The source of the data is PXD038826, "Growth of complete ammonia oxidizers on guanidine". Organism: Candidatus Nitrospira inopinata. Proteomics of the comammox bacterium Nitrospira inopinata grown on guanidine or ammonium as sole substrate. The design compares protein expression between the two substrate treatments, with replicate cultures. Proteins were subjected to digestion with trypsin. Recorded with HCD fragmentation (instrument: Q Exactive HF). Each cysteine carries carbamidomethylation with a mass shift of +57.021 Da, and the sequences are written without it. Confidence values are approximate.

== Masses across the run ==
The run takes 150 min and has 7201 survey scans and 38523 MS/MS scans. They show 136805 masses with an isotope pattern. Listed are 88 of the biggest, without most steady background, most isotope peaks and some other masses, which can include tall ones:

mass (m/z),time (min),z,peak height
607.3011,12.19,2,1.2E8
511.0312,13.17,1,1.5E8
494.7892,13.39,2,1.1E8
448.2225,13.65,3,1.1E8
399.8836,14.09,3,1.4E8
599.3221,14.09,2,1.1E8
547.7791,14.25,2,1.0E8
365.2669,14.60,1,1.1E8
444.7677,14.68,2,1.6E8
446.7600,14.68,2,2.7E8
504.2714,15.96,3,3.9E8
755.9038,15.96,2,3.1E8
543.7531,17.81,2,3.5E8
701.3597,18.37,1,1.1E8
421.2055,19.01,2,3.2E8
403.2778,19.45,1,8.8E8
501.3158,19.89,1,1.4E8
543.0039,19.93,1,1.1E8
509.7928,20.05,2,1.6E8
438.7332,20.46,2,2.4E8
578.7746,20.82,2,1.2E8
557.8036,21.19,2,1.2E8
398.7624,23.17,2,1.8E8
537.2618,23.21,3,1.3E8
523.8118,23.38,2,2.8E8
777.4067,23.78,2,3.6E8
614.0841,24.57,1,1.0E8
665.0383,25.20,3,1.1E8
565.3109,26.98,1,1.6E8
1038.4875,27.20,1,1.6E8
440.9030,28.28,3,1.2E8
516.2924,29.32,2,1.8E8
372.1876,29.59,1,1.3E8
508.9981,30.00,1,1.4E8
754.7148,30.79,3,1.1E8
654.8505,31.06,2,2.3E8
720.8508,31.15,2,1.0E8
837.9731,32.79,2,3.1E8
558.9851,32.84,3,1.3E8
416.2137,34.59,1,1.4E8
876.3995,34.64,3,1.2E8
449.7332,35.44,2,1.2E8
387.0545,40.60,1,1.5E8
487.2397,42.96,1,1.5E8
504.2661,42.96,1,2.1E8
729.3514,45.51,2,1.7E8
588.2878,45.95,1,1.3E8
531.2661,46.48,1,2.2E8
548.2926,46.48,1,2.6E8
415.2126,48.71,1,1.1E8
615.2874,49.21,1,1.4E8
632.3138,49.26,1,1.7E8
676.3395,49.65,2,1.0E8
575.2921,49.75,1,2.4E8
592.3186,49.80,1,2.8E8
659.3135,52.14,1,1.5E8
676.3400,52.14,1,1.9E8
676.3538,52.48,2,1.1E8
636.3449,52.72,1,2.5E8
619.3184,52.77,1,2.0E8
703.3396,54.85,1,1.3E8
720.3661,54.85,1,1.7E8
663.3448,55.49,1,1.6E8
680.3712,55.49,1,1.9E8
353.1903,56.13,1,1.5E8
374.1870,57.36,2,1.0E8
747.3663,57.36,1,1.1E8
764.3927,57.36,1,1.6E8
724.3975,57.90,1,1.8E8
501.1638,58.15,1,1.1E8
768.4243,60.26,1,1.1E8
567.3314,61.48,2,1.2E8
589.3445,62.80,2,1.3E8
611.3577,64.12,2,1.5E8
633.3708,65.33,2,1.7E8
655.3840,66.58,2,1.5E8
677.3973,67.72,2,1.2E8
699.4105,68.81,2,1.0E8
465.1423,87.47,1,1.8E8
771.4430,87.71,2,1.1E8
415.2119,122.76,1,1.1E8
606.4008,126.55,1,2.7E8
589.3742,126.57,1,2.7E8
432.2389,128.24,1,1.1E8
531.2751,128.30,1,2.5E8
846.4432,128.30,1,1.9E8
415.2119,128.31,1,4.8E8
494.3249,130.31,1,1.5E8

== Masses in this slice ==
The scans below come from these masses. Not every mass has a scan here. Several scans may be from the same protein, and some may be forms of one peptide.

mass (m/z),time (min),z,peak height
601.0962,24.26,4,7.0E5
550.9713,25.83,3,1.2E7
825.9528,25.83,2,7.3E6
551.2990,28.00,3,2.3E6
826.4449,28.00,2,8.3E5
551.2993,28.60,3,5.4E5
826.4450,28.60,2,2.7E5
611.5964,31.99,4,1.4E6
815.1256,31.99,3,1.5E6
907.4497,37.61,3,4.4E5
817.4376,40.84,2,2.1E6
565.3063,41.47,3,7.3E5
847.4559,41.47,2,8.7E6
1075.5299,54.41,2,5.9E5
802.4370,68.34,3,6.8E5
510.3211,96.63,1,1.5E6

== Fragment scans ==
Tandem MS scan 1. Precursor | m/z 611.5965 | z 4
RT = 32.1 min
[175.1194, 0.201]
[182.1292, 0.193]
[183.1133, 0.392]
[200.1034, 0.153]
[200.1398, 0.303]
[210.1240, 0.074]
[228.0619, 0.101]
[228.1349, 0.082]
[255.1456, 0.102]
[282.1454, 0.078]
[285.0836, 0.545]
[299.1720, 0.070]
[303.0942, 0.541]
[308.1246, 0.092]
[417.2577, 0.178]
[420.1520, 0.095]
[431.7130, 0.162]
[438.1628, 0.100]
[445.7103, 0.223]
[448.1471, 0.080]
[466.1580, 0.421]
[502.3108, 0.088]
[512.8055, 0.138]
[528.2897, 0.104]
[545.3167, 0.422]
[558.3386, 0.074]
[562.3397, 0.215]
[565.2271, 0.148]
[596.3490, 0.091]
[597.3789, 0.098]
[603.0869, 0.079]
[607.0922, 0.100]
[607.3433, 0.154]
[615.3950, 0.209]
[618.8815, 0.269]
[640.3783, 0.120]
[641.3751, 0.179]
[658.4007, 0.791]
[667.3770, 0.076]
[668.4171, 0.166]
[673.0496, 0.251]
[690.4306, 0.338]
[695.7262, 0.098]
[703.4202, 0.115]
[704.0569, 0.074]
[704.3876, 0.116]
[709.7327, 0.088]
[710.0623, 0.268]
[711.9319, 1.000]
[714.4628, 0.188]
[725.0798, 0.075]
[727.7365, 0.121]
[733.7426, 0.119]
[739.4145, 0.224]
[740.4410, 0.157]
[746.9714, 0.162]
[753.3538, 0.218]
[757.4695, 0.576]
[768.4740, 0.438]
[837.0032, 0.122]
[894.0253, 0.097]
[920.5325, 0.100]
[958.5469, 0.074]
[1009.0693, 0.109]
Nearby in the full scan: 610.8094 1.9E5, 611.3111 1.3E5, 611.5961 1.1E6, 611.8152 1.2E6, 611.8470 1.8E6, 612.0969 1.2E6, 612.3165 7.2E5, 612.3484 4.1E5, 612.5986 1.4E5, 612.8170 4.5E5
Peptide call: QVAQTENHLSVLVGRK(carb)PSAIPR
ID confidence: probable, 90%
Source protein: Outer membrane protein OprM (oprM, A0A0S4KS28, Candidatus Nitrospira)
Assignments: y1 at 175.1194; a2 at 200.1398; b2-H2O at 210.1240; b2 at 228.1349; y2-NH3 at 255.1456; b3-NH3 at 282.1454; b3 at 299.1720; b8-H2O^2 at 445.7103; y9^2 at 512.8055; y15^3 at 558.3386; y10^2 at 562.3397; y16^3 at 596.3490; prec-H2O^4 at 607.0922; prec-NH3^4 at 607.3433; y11^2 at 618.8815; y6 at 640.3783; y12^2 at 668.4171; y18^3 at 673.0496; y13-NH3^2 at 703.4202; y13^2 at 711.9319; y20^3 at 739.4145; b7-H2O at 753.3538; y14^2 at 768.4740; y15^2 at 837.0032; y16^2 at 894.0253; y17^2 at 958.5469; y18^2 at 1009.0693

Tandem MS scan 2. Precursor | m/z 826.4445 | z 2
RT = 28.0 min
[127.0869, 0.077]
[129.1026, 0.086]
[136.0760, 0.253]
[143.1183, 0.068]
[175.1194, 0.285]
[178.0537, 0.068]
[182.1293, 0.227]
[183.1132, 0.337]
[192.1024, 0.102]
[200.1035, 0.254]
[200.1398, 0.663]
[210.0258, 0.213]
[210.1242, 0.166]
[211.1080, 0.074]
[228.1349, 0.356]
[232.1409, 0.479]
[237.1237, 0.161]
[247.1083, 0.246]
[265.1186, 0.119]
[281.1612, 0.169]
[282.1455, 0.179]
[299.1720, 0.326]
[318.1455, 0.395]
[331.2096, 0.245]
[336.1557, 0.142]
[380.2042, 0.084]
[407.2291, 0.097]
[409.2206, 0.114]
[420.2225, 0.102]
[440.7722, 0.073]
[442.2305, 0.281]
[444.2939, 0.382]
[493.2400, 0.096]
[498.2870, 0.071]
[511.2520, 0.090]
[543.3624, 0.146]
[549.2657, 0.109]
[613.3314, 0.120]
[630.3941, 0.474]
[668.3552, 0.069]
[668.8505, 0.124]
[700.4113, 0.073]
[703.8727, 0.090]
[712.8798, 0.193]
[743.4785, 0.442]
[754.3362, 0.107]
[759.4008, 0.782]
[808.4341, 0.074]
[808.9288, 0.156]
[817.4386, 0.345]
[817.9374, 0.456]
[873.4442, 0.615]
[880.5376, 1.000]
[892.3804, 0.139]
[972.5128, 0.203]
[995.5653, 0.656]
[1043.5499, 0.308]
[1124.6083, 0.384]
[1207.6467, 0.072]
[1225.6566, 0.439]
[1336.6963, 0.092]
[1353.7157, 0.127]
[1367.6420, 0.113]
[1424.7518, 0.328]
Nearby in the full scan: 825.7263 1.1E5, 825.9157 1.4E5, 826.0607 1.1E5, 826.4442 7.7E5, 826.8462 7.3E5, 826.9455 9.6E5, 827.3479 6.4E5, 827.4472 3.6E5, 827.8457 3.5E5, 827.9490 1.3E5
Against scan 1, this peptide measures about 791.48 Da lighter. Recurring here: that scan's b2, b3 and y1. Moved by the same mass, divided by the ion's charge: scan 1's y16^2 to 498.2870 (y9^2 here), y18^2 to 613.3314 (y11^2 here).
Peptide call: QVAQTEN(deam)HLSVLVGR
ID confidence: confident, 99%
Source protein: Outer membrane protein OprM (oprM, A0A0S4KS28, Candidatus Nitrospira)
Assignments: y1 at 175.1194; AQ internal at 200.1035; a2 at 200.1398; b2-H2O at 210.1242; b2-NH3 at 211.1080; b2 at 228.1349; y2 at 232.1409; b3-H2O at 281.1612; b3-NH3 at 282.1455; b3 at 299.1720; y3 at 331.2096; b4-H2O at 409.2206; y8^2 at 440.7722; y4 at 444.2939; y9^2 at 498.2870; b5-NH3 at 511.2520; y5 at 543.3624; y11^2 at 613.3314; y6 at 630.3941; y12-H2O^2 at 668.3552; y12-NH3^2 at 668.8505; y13-H2O^2 at 703.8727; y13^2 at 712.8798; y7 at 743.4785; b7-H2O at 754.3362; prec-H2O^2 at 817.4386; prec-NH3^2 at 817.9374; y8 at 880.5376; b8-NH3 at 892.3804; y9 at 995.5653; y10 at 1124.6083; y11-H2O at 1207.6467; y11 at 1225.6566; y12-NH3 at 1336.6963; y12 at 1353.7157; y13 at 1424.7518

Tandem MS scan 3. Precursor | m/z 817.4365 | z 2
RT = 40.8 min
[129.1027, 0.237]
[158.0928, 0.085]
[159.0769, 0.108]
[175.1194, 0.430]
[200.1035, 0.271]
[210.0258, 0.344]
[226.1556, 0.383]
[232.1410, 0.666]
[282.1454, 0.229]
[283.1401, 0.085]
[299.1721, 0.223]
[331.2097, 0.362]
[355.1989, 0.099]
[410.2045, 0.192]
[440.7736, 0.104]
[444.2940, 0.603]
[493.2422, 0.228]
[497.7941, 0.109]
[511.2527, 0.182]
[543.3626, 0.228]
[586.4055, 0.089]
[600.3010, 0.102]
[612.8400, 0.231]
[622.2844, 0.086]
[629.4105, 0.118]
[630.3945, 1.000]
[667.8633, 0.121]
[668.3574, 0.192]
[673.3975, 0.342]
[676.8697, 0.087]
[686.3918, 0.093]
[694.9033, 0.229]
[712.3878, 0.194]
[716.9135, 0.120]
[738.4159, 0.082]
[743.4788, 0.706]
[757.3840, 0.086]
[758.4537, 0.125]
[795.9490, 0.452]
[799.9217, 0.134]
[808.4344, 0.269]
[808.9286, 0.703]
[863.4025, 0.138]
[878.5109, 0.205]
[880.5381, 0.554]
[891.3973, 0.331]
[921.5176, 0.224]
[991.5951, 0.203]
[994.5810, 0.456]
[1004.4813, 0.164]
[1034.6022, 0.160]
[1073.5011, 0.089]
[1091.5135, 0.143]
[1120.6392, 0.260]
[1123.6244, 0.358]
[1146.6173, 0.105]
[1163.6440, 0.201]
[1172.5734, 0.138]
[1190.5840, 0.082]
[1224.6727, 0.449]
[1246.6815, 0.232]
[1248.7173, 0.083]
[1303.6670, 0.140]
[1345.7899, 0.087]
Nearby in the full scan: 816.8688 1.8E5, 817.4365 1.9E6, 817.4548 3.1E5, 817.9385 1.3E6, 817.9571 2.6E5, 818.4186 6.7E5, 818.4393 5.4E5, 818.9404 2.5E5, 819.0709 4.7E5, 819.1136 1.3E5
Relative to scan 2, the neutral mass is about 18.02 Da lighter. Recurring here: scan 2's y2, y3, y4, y5, y6, y7, y8 and y8^2.
Peptide call: (pyro)-QVAQTENHLSVLVGR
ID confidence: confident, 99%
Source protein: Outer membrane protein OprM (oprM, A0A0S4KS28, Candidatus Nitrospira)
Assignments: y1-NH3 at 158.0928; y1 at 175.1194; AQ internal at 200.1035; y2 at 232.1410; b3 at 282.1454; VAQ internal at 299.1721; y3 at 331.2097; b4 at 410.2045; y8^2 at 440.7736; y4 at 444.2940; b5-H2O at 493.2422; y9^2 at 497.7941; b5 at 511.2527; y5 at 543.3626; y11^2 at 612.8400; b6-H2O at 622.2844; y6 at 630.3945; y12-H2O^2 at 667.8633; y12-NH3^2 at 668.3574; y12^2 at 676.8697; y13^2 at 712.3878; y7 at 743.4788; prec-H2O^2 at 808.4344; prec-NH3^2 at 808.9286; a8 at 863.4025; y8 at 880.5381; b8 at 891.3973; y9 at 994.5810; b9 at 1004.4813; b10-H2O at 1073.5011; b10 at 1091.5135; y10 at 1123.6244; b11-H2O at 1172.5734; b11 at 1190.5840; y11 at 1224.6727; b12 at 1303.6670

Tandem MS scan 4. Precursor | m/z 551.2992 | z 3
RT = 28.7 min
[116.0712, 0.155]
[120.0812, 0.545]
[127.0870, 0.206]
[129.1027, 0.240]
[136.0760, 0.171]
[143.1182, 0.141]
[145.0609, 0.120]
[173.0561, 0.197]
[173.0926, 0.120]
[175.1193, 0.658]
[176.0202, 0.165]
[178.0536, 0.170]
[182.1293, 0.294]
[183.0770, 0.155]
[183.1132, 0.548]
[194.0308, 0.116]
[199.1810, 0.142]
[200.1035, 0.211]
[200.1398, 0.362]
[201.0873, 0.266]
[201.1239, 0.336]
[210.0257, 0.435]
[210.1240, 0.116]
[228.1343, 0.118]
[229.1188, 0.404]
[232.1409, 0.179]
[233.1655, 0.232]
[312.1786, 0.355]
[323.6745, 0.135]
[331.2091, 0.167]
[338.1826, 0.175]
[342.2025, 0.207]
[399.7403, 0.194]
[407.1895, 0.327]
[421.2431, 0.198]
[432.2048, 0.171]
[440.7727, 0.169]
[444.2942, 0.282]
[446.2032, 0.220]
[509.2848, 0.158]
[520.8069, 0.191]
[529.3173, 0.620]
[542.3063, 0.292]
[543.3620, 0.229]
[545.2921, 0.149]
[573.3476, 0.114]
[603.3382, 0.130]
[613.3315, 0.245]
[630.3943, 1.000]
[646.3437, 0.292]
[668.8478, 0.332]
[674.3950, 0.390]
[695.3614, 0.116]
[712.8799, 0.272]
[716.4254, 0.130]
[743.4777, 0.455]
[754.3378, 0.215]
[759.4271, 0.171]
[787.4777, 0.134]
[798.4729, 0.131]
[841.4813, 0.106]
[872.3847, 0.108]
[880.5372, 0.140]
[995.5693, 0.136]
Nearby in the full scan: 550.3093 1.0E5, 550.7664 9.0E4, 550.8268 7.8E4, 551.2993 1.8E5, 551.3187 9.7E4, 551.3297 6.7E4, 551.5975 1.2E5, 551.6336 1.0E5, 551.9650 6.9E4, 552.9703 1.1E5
Same neutral mass as scan 2, at another charge. The peaks in common include scan 2's y5, y6, y7, y8, y8^2, y9, y11^2 and y13^2.
Peptide call: QVAQTEN(deam)HLSVLVGR
ID confidence: confident, 98%
Source protein: Outer membrane protein OprM (oprM, A0A0S4KS28, Candidatus Nitrospira)
Assignments: y1 at 175.1193; a2 at 200.1398; b2-H2O at 210.1240; b2 at 228.1343; y2 at 232.1409; y3 at 331.2091; HLS internal at 338.1826; y8^2 at 440.7727; y4 at 444.2942; b8-H2O^2 at 446.2032; y5 at 543.3620; prec-H2O^3 at 545.2921; y11^2 at 613.3315; y6 at 630.3943; y12-NH3^2 at 668.8478; y13^2 at 712.8799; y7 at 743.4777; b7-H2O at 754.3378; y8 at 880.5372; y9 at 995.5693

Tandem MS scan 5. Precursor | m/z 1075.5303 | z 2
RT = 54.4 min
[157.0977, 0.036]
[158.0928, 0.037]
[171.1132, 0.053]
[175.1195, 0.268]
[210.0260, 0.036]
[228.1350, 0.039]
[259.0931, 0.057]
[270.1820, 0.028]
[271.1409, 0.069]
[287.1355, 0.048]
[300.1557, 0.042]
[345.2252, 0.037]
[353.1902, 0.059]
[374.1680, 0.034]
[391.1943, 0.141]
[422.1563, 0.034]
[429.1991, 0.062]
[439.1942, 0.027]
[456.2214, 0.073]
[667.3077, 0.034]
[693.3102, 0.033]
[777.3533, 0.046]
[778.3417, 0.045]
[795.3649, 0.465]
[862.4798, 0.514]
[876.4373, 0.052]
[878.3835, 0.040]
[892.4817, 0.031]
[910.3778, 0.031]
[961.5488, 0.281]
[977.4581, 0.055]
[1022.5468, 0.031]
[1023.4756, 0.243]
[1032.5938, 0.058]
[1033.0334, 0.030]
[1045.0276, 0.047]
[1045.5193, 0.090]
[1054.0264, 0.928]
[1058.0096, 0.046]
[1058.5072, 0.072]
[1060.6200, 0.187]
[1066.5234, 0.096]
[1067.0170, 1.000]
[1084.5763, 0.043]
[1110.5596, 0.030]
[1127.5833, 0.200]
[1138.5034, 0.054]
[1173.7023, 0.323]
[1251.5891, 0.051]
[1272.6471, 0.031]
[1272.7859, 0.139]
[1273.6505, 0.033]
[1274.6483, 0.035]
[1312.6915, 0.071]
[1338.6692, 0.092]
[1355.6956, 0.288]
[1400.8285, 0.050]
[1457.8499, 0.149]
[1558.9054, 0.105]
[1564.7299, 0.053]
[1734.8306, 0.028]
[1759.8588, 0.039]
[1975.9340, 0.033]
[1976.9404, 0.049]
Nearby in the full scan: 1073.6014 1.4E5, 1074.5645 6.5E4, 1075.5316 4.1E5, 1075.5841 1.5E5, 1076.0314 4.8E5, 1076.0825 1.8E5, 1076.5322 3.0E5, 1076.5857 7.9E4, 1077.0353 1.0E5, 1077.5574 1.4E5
Peptide call: (carb)-LNQGLSSRLDLDQFESER
ID confidence: probable, 85%
Source protein: Outer membrane protein OprM (oprM, A0A0S4KS28, Candidatus Nitrospira)
Assignments: b1 at 157.0977; y1-NH3 at 158.0928; GL internal at 171.1132; y1 at 175.1195; b2 at 271.1409; y2-NH3 at 287.1355; y3-NH3 at 374.1680; y3 at 391.1943; b4-NH3 at 439.1942; b4 at 456.2214; y5 at 667.3077; y6-H2O at 777.3533; y6-NH3 at 778.3417; y6 at 795.3649; y15^2 at 876.4373; y8 at 1023.4756; prec-H2O^2 at 1066.5234; prec-NH3^2 at 1067.0170; b10-NH3 at 1110.5596; b10 at 1127.5833; y9 at 1138.5034; y10 at 1251.5891; b12-NH3 at 1338.6692; b12 at 1355.6956; y13-NH3 at 1564.7299; y15-NH3 at 1734.8306; b15 at 1759.8588; b17 at 1975.9340; y17-NH3 at 1976.9404

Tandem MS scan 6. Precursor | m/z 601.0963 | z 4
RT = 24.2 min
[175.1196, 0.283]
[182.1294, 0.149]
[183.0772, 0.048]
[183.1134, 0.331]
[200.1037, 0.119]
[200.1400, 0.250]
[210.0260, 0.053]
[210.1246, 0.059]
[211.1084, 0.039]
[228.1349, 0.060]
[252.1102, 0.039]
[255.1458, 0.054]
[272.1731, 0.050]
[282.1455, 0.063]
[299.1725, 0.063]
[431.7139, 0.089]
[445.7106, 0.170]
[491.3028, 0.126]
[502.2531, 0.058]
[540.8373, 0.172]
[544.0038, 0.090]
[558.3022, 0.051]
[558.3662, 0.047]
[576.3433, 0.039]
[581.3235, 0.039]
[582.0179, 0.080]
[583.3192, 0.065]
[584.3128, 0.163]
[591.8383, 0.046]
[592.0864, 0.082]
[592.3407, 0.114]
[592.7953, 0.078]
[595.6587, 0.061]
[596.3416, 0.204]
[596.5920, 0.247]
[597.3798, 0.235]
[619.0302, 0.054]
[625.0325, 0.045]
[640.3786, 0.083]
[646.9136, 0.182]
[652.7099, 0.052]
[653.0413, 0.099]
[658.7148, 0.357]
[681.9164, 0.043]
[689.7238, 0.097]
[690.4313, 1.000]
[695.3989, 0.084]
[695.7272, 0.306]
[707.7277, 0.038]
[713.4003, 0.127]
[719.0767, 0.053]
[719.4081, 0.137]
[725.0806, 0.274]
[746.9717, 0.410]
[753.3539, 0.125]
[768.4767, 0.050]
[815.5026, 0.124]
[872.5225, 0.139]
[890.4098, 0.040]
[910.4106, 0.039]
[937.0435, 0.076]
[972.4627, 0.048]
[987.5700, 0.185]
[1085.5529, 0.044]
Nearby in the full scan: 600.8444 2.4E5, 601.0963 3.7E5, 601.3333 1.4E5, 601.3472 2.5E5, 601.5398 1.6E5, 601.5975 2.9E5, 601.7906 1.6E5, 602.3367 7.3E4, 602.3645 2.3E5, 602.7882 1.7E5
Peptide call: QVAQTENHLSVLVGRKPSAIPR as its M+1 isotope
ID confidence: confident, 99%
Source protein: Outer membrane protein OprM (oprM, A0A0S4KS28, Candidatus Nitrospira)
Assignments: y1 at 175.1196; AQ internal at 200.1037; a2 at 200.1400; b2-H2O at 210.1246; b2-NH3 at 211.1084; b2 at 228.1349; NH internal at 252.1102; y2-NH3 at 255.1458; y2 at 272.1731; b3-NH3 at 282.1455; b3 at 299.1725; b8-H2O^2 at 445.7106; y9^2 at 491.3028; b9-H2O^2 at 502.2531; y10^2 at 540.8373; y15^3 at 544.0038; y16^3 at 582.0179; prec-H2O^4 at 596.3416; prec-NH3^4 at 596.5920; y11^2 at 597.3798; y17^3 at 625.0325; y6 at 640.3786; y12^2 at 646.9136; y18^3 at 658.7148; y13-NH3^2 at 681.9164; y13^2 at 690.4313; y20^3 at 725.0806; y14^2 at 746.9717; b7-H2O at 753.3539; y7 at 768.4767; y15^2 at 815.5026; y16^2 at 872.5225; b8-H2O at 890.4098; y17^2 at 937.0435; y18^2 at 987.5700

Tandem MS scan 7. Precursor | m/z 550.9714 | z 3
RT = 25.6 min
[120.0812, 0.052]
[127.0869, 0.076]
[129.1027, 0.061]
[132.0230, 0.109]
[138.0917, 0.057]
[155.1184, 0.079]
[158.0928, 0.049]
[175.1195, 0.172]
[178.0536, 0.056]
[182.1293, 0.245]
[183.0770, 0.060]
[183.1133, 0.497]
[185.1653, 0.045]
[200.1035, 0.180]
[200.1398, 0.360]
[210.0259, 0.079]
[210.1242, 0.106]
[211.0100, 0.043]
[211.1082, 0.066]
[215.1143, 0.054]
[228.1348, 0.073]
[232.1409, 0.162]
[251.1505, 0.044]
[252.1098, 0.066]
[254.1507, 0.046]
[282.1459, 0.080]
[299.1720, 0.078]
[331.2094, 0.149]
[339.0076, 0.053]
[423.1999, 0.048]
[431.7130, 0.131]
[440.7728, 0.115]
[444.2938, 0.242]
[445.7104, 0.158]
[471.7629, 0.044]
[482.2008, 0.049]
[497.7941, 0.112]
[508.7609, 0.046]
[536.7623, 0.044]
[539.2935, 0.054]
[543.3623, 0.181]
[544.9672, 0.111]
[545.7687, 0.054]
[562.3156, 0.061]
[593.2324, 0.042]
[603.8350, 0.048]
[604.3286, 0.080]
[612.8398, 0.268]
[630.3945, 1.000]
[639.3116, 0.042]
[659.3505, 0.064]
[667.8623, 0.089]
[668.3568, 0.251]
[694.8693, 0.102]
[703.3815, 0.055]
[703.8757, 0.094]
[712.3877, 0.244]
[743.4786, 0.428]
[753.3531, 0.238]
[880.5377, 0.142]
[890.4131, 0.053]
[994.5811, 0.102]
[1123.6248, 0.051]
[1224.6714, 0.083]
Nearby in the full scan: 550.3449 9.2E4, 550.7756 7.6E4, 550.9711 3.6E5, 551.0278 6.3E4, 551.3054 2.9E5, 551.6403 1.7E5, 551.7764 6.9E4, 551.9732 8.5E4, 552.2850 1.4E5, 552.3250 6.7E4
Relative to scan 2, this peptide measures about 0.98 Da lighter. Recurring here: that scan's y2, y3, y4, y5, y6, y7, y8 and y8^2. Moved by the same mass, divided by the ion's charge: scan 2's y9 to 994.5811, y9^2 to 497.7941, y10 to 1123.6248, y11 to 1224.6714, y11^2 to 612.8398.
Peptide call: QVAQTENHLSVLVGR
ID confidence: confident, 99%
Source protein: Outer membrane protein OprM (oprM, A0A0S4KS28, Candidatus Nitrospira)
Assignments: y1-NH3 at 158.0928; y1 at 175.1195; AQ internal at 200.1035; a2 at 200.1398; b2-H2O at 210.1242; b2-NH3 at 211.1082; y2-NH3 at 215.1143; b2 at 228.1348; y2 at 232.1409; HL internal at 251.1505; NH internal at 252.1098; b3-NH3 at 282.1459; b3 at 299.1720; y3 at 331.2094; y8^2 at 440.7728; y4 at 444.2938; b8-H2O^2 at 445.7104; TENH internal at 482.2008; y9^2 at 497.7941; y5 at 543.3623; prec-H2O^3 at 544.9672; b10-H2O^2 at 545.7687; y10^2 at 562.3156; y11-H2O^2 at 603.8350; y11-NH3^2 at 604.3286; y11^2 at 612.8398; y6 at 630.3945; b6-H2O at 639.3116; y12-H2O^2 at 667.8623; y12-NH3^2 at 668.3568; y13-H2O^2 at 703.3815; y13-NH3^2 at 703.8757; y13^2 at 712.3877; y7 at 743.4786; b7-H2O at 753.3531; y8 at 880.5377; b8-H2O at 890.4131; y9 at 994.5811; y10 at 1123.6248; y11 at 1224.6714

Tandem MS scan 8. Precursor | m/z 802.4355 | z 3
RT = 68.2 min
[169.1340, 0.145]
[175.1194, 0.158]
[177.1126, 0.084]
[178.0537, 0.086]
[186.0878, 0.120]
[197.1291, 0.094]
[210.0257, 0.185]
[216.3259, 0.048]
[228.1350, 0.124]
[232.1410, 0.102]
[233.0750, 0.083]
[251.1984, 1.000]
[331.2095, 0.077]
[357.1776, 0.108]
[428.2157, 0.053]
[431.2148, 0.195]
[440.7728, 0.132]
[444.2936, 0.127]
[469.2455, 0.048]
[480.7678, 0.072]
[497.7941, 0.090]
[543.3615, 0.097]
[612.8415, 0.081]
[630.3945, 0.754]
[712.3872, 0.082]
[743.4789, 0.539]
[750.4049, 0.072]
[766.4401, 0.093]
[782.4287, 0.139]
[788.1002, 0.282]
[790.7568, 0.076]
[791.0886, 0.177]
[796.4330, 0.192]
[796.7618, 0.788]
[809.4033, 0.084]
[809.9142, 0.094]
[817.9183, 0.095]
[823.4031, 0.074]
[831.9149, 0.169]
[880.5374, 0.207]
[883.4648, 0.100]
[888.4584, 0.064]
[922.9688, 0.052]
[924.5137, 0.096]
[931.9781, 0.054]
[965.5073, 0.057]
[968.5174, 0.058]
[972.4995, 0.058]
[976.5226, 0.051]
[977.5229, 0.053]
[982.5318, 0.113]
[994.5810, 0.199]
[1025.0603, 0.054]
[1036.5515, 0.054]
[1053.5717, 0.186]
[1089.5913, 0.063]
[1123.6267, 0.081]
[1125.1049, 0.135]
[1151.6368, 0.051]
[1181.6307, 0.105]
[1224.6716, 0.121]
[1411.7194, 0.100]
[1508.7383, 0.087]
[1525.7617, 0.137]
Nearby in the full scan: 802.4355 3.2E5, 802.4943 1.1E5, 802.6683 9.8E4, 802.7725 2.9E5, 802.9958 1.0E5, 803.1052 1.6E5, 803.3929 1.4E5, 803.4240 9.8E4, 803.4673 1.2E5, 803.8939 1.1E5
Relative to scan 7, the neutral mass is about 754.39 Da heavier. Shared peaks include that scan's y8, y8^2, y9, y9^2, y10, y11, y11^2 and y13^2. Shifted by that mass: scan 7's b2 to 982.5318 (b8 here), b3 to 1053.5717 (b9 here).
Peptide call: (carb)-IAELERQVAQTENHLSVLVGR
ID confidence: probable, 85%
Source protein: Outer membrane protein OprM (oprM, A0A0S4KS28, Candidatus Nitrospira)
Assignments: y1 at 175.1194; b2 at 228.1350; y2 at 232.1410; y3 at 331.2095; b3 at 357.1776; y8^2 at 440.7728; y4 at 444.2936; y9^2 at 497.7941; y5 at 543.3615; y11^2 at 612.8415; y6 at 630.3945; y13^2 at 712.3872; y7 at 743.4789; y20^3 at 750.4049; prec-H2O^3 at 796.4330; prec-NH3^3 at 796.7618; b14-NH3^2 at 823.4031; b14^2 at 831.9149; y8 at 880.5374; b7 at 883.4648; b15^2 at 888.4584; b16-H2O^2 at 922.9688; b16^2 at 931.9781; b8-NH3 at 965.5073; y17^2 at 968.5174; b17-H2O^2 at 972.4995; b8 at 982.5318; y9 at 994.5810; y18^2 at 1025.0603; b9-NH3 at 1036.5515; b9 at 1053.5717; y19^2 at 1089.5913; y10 at 1123.6267; y20^2 at 1125.1049; b10 at 1181.6307; y11 at 1224.6716; b12 at 1411.7194; b13-NH3 at 1508.7383; b13 at 1525.7617

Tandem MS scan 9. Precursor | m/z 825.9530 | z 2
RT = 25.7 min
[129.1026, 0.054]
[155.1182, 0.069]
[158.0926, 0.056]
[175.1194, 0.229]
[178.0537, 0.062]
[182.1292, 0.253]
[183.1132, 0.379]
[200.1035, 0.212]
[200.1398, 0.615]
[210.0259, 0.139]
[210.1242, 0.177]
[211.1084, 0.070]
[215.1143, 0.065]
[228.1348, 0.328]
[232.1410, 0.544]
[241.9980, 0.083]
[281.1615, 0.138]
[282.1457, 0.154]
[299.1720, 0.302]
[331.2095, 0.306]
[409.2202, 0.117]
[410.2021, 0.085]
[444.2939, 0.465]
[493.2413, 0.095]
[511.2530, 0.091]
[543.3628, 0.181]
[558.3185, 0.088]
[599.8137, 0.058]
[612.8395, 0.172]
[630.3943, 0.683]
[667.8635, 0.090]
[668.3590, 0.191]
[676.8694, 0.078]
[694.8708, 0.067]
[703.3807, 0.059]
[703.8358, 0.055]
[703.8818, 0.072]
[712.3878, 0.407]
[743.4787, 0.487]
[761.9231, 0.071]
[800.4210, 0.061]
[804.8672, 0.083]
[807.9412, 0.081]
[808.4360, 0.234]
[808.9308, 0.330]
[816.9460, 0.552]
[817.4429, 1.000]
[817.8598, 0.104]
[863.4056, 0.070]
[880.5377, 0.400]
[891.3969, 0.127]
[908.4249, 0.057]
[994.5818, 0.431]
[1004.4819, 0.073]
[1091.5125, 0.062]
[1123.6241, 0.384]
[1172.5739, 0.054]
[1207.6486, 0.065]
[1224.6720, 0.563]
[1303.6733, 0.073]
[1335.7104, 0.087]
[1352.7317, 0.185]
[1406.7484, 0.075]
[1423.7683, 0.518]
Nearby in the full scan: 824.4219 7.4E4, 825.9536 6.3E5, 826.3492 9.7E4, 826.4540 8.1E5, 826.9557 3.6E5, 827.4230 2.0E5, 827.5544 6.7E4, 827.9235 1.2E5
The same neutral mass as scan 7, in a different charge state and at about the same time. Shared peaks include that scan's y6, y7, y8, y9, y10, y11, y11^2 and y13^2.
Peptide call: QVAQTENHLSVLVGR
ID confidence: confident, 99%
Source protein: Outer membrane protein OprM (oprM, A0A0S4KS28, Candidatus Nitrospira)
Assignments: y1-NH3 at 158.0926; y1 at 175.1194; AQ internal at 200.1035; a2 at 200.1398; b2-H2O at 210.1242; b2-NH3 at 211.1084; y2-NH3 at 215.1143; b2 at 228.1348; y2 at 232.1410; b3-H2O at 281.1615; b3-NH3 at 282.1457; b3 at 299.1720; y3 at 331.2095; b4-H2O at 409.2202; b4-NH3 at 410.2021; y4 at 444.2939; b9^2 at 511.2530; y5 at 543.3628; y11^2 at 612.8395; y6 at 630.3943; y12-H2O^2 at 667.8635; y12-NH3^2 at 668.3590; y12^2 at 676.8694; y13-H2O^2 at 703.3807; y13-H2O^2+i at 703.8818; y13^2 at 712.3878; y7 at 743.4787; y14^2 at 761.9231; prec-H2O^2 at 816.9460; prec-NH3^2 at 817.4429; y8 at 880.5377; b8-NH3 at 891.3969; b8 at 908.4249; y9 at 994.5818; b9-NH3 at 1004.4819; b10-NH3 at 1091.5125; y10 at 1123.6241; y11-NH3 at 1207.6486; y11 at 1224.6720; b12-NH3 at 1303.6733; y12-NH3 at 1335.7104; y12 at 1352.7317; y13-NH3 at 1406.7484; y13 at 1423.7683

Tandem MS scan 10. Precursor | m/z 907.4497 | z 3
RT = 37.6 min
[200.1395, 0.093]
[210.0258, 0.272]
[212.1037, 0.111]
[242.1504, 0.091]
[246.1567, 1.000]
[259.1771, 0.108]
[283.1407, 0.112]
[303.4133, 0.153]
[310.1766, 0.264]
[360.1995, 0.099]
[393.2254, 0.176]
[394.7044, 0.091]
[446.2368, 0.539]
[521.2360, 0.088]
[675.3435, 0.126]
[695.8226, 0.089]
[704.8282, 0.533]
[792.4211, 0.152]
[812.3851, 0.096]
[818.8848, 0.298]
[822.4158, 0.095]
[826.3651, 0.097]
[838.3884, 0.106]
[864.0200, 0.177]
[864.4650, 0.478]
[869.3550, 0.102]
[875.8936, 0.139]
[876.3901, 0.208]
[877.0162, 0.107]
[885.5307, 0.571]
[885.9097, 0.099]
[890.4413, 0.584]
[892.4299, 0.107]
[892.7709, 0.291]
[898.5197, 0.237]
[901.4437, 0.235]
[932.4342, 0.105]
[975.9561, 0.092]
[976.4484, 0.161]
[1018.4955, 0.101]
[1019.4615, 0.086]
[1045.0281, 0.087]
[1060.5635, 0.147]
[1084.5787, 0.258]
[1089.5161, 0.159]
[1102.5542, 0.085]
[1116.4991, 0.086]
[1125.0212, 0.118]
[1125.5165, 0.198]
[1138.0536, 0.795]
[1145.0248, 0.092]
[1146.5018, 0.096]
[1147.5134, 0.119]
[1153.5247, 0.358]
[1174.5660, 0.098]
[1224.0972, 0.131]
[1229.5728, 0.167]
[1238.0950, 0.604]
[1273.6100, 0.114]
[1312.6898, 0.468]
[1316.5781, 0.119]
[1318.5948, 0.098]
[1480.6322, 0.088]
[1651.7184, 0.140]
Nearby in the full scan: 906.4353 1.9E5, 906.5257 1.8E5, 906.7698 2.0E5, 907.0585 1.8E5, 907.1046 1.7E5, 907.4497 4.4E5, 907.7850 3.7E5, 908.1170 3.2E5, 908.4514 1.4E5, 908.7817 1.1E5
Peptide call: LNQGLSSRLDLDQFESERAN(deam)AEAR
ID confidence: probable, 90%
Source protein: Outer membrane protein OprM (oprM, A0A0S4KS28, Candidatus Nitrospira)
Assignments: a2 at 200.1395; y2 at 246.1567; y7^2 at 394.7044; y4 at 446.2368; y12-H2O^2 at 695.8226; y12^2 at 704.8282; y14^2 at 818.8848; y15^2 at 876.3901; prec-H2O^3 at 901.4437; b18^2 at 1045.0281; b10 at 1084.5787; y19-NH3^2 at 1089.5161; y10-NH3 at 1116.4991; b20^2 at 1138.0536; y21-NH3^2 at 1174.5660; b22-NH3^2 at 1229.5728; b22^2 at 1238.0950; b23^2 at 1273.6100; b12 at 1312.6898

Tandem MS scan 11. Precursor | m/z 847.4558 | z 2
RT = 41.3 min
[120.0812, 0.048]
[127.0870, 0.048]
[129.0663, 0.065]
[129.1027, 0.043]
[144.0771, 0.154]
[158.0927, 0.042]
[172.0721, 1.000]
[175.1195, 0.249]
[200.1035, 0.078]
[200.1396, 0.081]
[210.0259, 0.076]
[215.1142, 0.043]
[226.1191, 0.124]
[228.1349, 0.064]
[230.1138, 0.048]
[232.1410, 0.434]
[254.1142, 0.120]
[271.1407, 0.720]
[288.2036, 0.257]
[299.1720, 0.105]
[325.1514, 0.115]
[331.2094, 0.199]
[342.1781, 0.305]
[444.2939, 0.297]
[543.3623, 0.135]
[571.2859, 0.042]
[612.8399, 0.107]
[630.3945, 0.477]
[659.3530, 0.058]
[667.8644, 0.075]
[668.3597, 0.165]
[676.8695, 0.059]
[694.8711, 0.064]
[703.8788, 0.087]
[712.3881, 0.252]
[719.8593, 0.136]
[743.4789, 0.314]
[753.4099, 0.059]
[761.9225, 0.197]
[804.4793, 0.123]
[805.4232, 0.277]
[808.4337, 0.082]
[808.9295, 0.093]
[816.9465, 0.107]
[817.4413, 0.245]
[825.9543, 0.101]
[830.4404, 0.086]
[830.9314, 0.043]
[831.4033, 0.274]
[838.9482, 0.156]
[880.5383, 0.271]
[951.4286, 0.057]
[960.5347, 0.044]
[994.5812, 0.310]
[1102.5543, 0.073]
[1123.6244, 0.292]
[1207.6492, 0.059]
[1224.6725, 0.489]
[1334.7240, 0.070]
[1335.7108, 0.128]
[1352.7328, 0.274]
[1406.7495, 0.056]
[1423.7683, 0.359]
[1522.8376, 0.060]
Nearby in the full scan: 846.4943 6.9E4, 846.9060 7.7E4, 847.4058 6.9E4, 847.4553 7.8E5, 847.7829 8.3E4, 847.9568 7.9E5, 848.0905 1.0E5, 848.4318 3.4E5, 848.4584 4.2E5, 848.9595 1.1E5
Relative to scan 7, this peptide measures about 43.00 Da heavier. The peaks in common include scan 7's y6, y7, y8, y9, y10, y11, y11^2 and y13^2. Shifted by that mass: scan 7's b2 to 271.1407, b3 to 342.1781.
Peptide call: (carb)-QVAQTENHLSVLVGR
ID confidence: probable, 85%
Source protein: Outer membrane protein OprM (oprM, A0A0S4KS28, Candidatus Nitrospira)
Assignments: a1 at 144.0771; y1-NH3 at 158.0927; b1 at 172.0721; y1 at 175.1195; AQ internal at 200.1035; y2-NH3 at 215.1142; QT internal at 230.1138; y2 at 232.1410; b2-NH3 at 254.1142; b2 at 271.1407; VAQ internal at 299.1720; b3-NH3 at 325.1514; y3 at 331.2094; b3 at 342.1781; y4 at 444.2939; y5 at 543.3623; b5 at 571.2859; y11^2 at 612.8399; y6 at 630.3945; y12-H2O^2 at 667.8644; y12-NH3^2 at 668.3597; y12^2 at 676.8695; y13-NH3^2 at 703.8788; y13^2 at 712.3881; y7 at 743.4789; y14-NH3^2 at 753.4099; y14^2 at 761.9225; prec-NH3^2 at 838.9482; y8 at 880.5383; b8 at 951.4286; y9 at 994.5812; y10 at 1123.6244; y11-NH3 at 1207.6492; y11 at 1224.6725; y12-H2O at 1334.7240; y12-NH3 at 1335.7108; y12 at 1352.7328; y13-NH3 at 1406.7495; y13 at 1423.7683; y14 at 1522.8376

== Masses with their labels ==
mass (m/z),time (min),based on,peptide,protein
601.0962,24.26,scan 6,QVAQTENHLSVLVGRKPSAIPR as its M+1 isotope,oprM
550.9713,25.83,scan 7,QVAQTENHLSVLVGR,oprM
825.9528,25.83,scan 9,QVAQTENHLSVLVGR,oprM
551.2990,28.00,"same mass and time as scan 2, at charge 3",QVAQTEN(deam)HLSVLVGR,oprM
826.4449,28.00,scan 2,QVAQTEN(deam)HLSVLVGR,oprM
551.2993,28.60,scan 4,QVAQTEN(deam)HLSVLVGR,oprM
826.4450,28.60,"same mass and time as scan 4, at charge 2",QVAQTEN(deam)HLSVLVGR,oprM
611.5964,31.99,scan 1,QVAQTENHLSVLVGRK(carb)PSAIPR,oprM
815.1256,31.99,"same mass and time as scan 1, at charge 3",QVAQTENHLSVLVGRK(carb)PSAIPR,oprM
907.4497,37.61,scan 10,LNQGLSSRLDLDQFESERAN(deam)AEAR,oprM
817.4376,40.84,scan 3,(pyro)-QVAQTENHLSVLVGR,oprM
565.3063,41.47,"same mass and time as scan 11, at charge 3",(carb)-QVAQTENHLSVLVGR,oprM
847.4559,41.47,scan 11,(carb)-QVAQTENHLSVLVGR,oprM
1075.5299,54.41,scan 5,(carb)-LNQGLSSRLDLDQFESER,oprM
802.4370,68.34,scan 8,(carb)-IAELERQVAQTENHLSVLVGR,oprM
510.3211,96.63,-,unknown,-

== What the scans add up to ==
- Scans 1, 2, 3, 4, 5, 6, 7, 8, 9, 10 and 11: 5 peptides of Outer membrane protein OprM (oprM, A0A0S4KS28, Candidatus Nitrospira). These scans cover residues 203-254 of its 472 residues.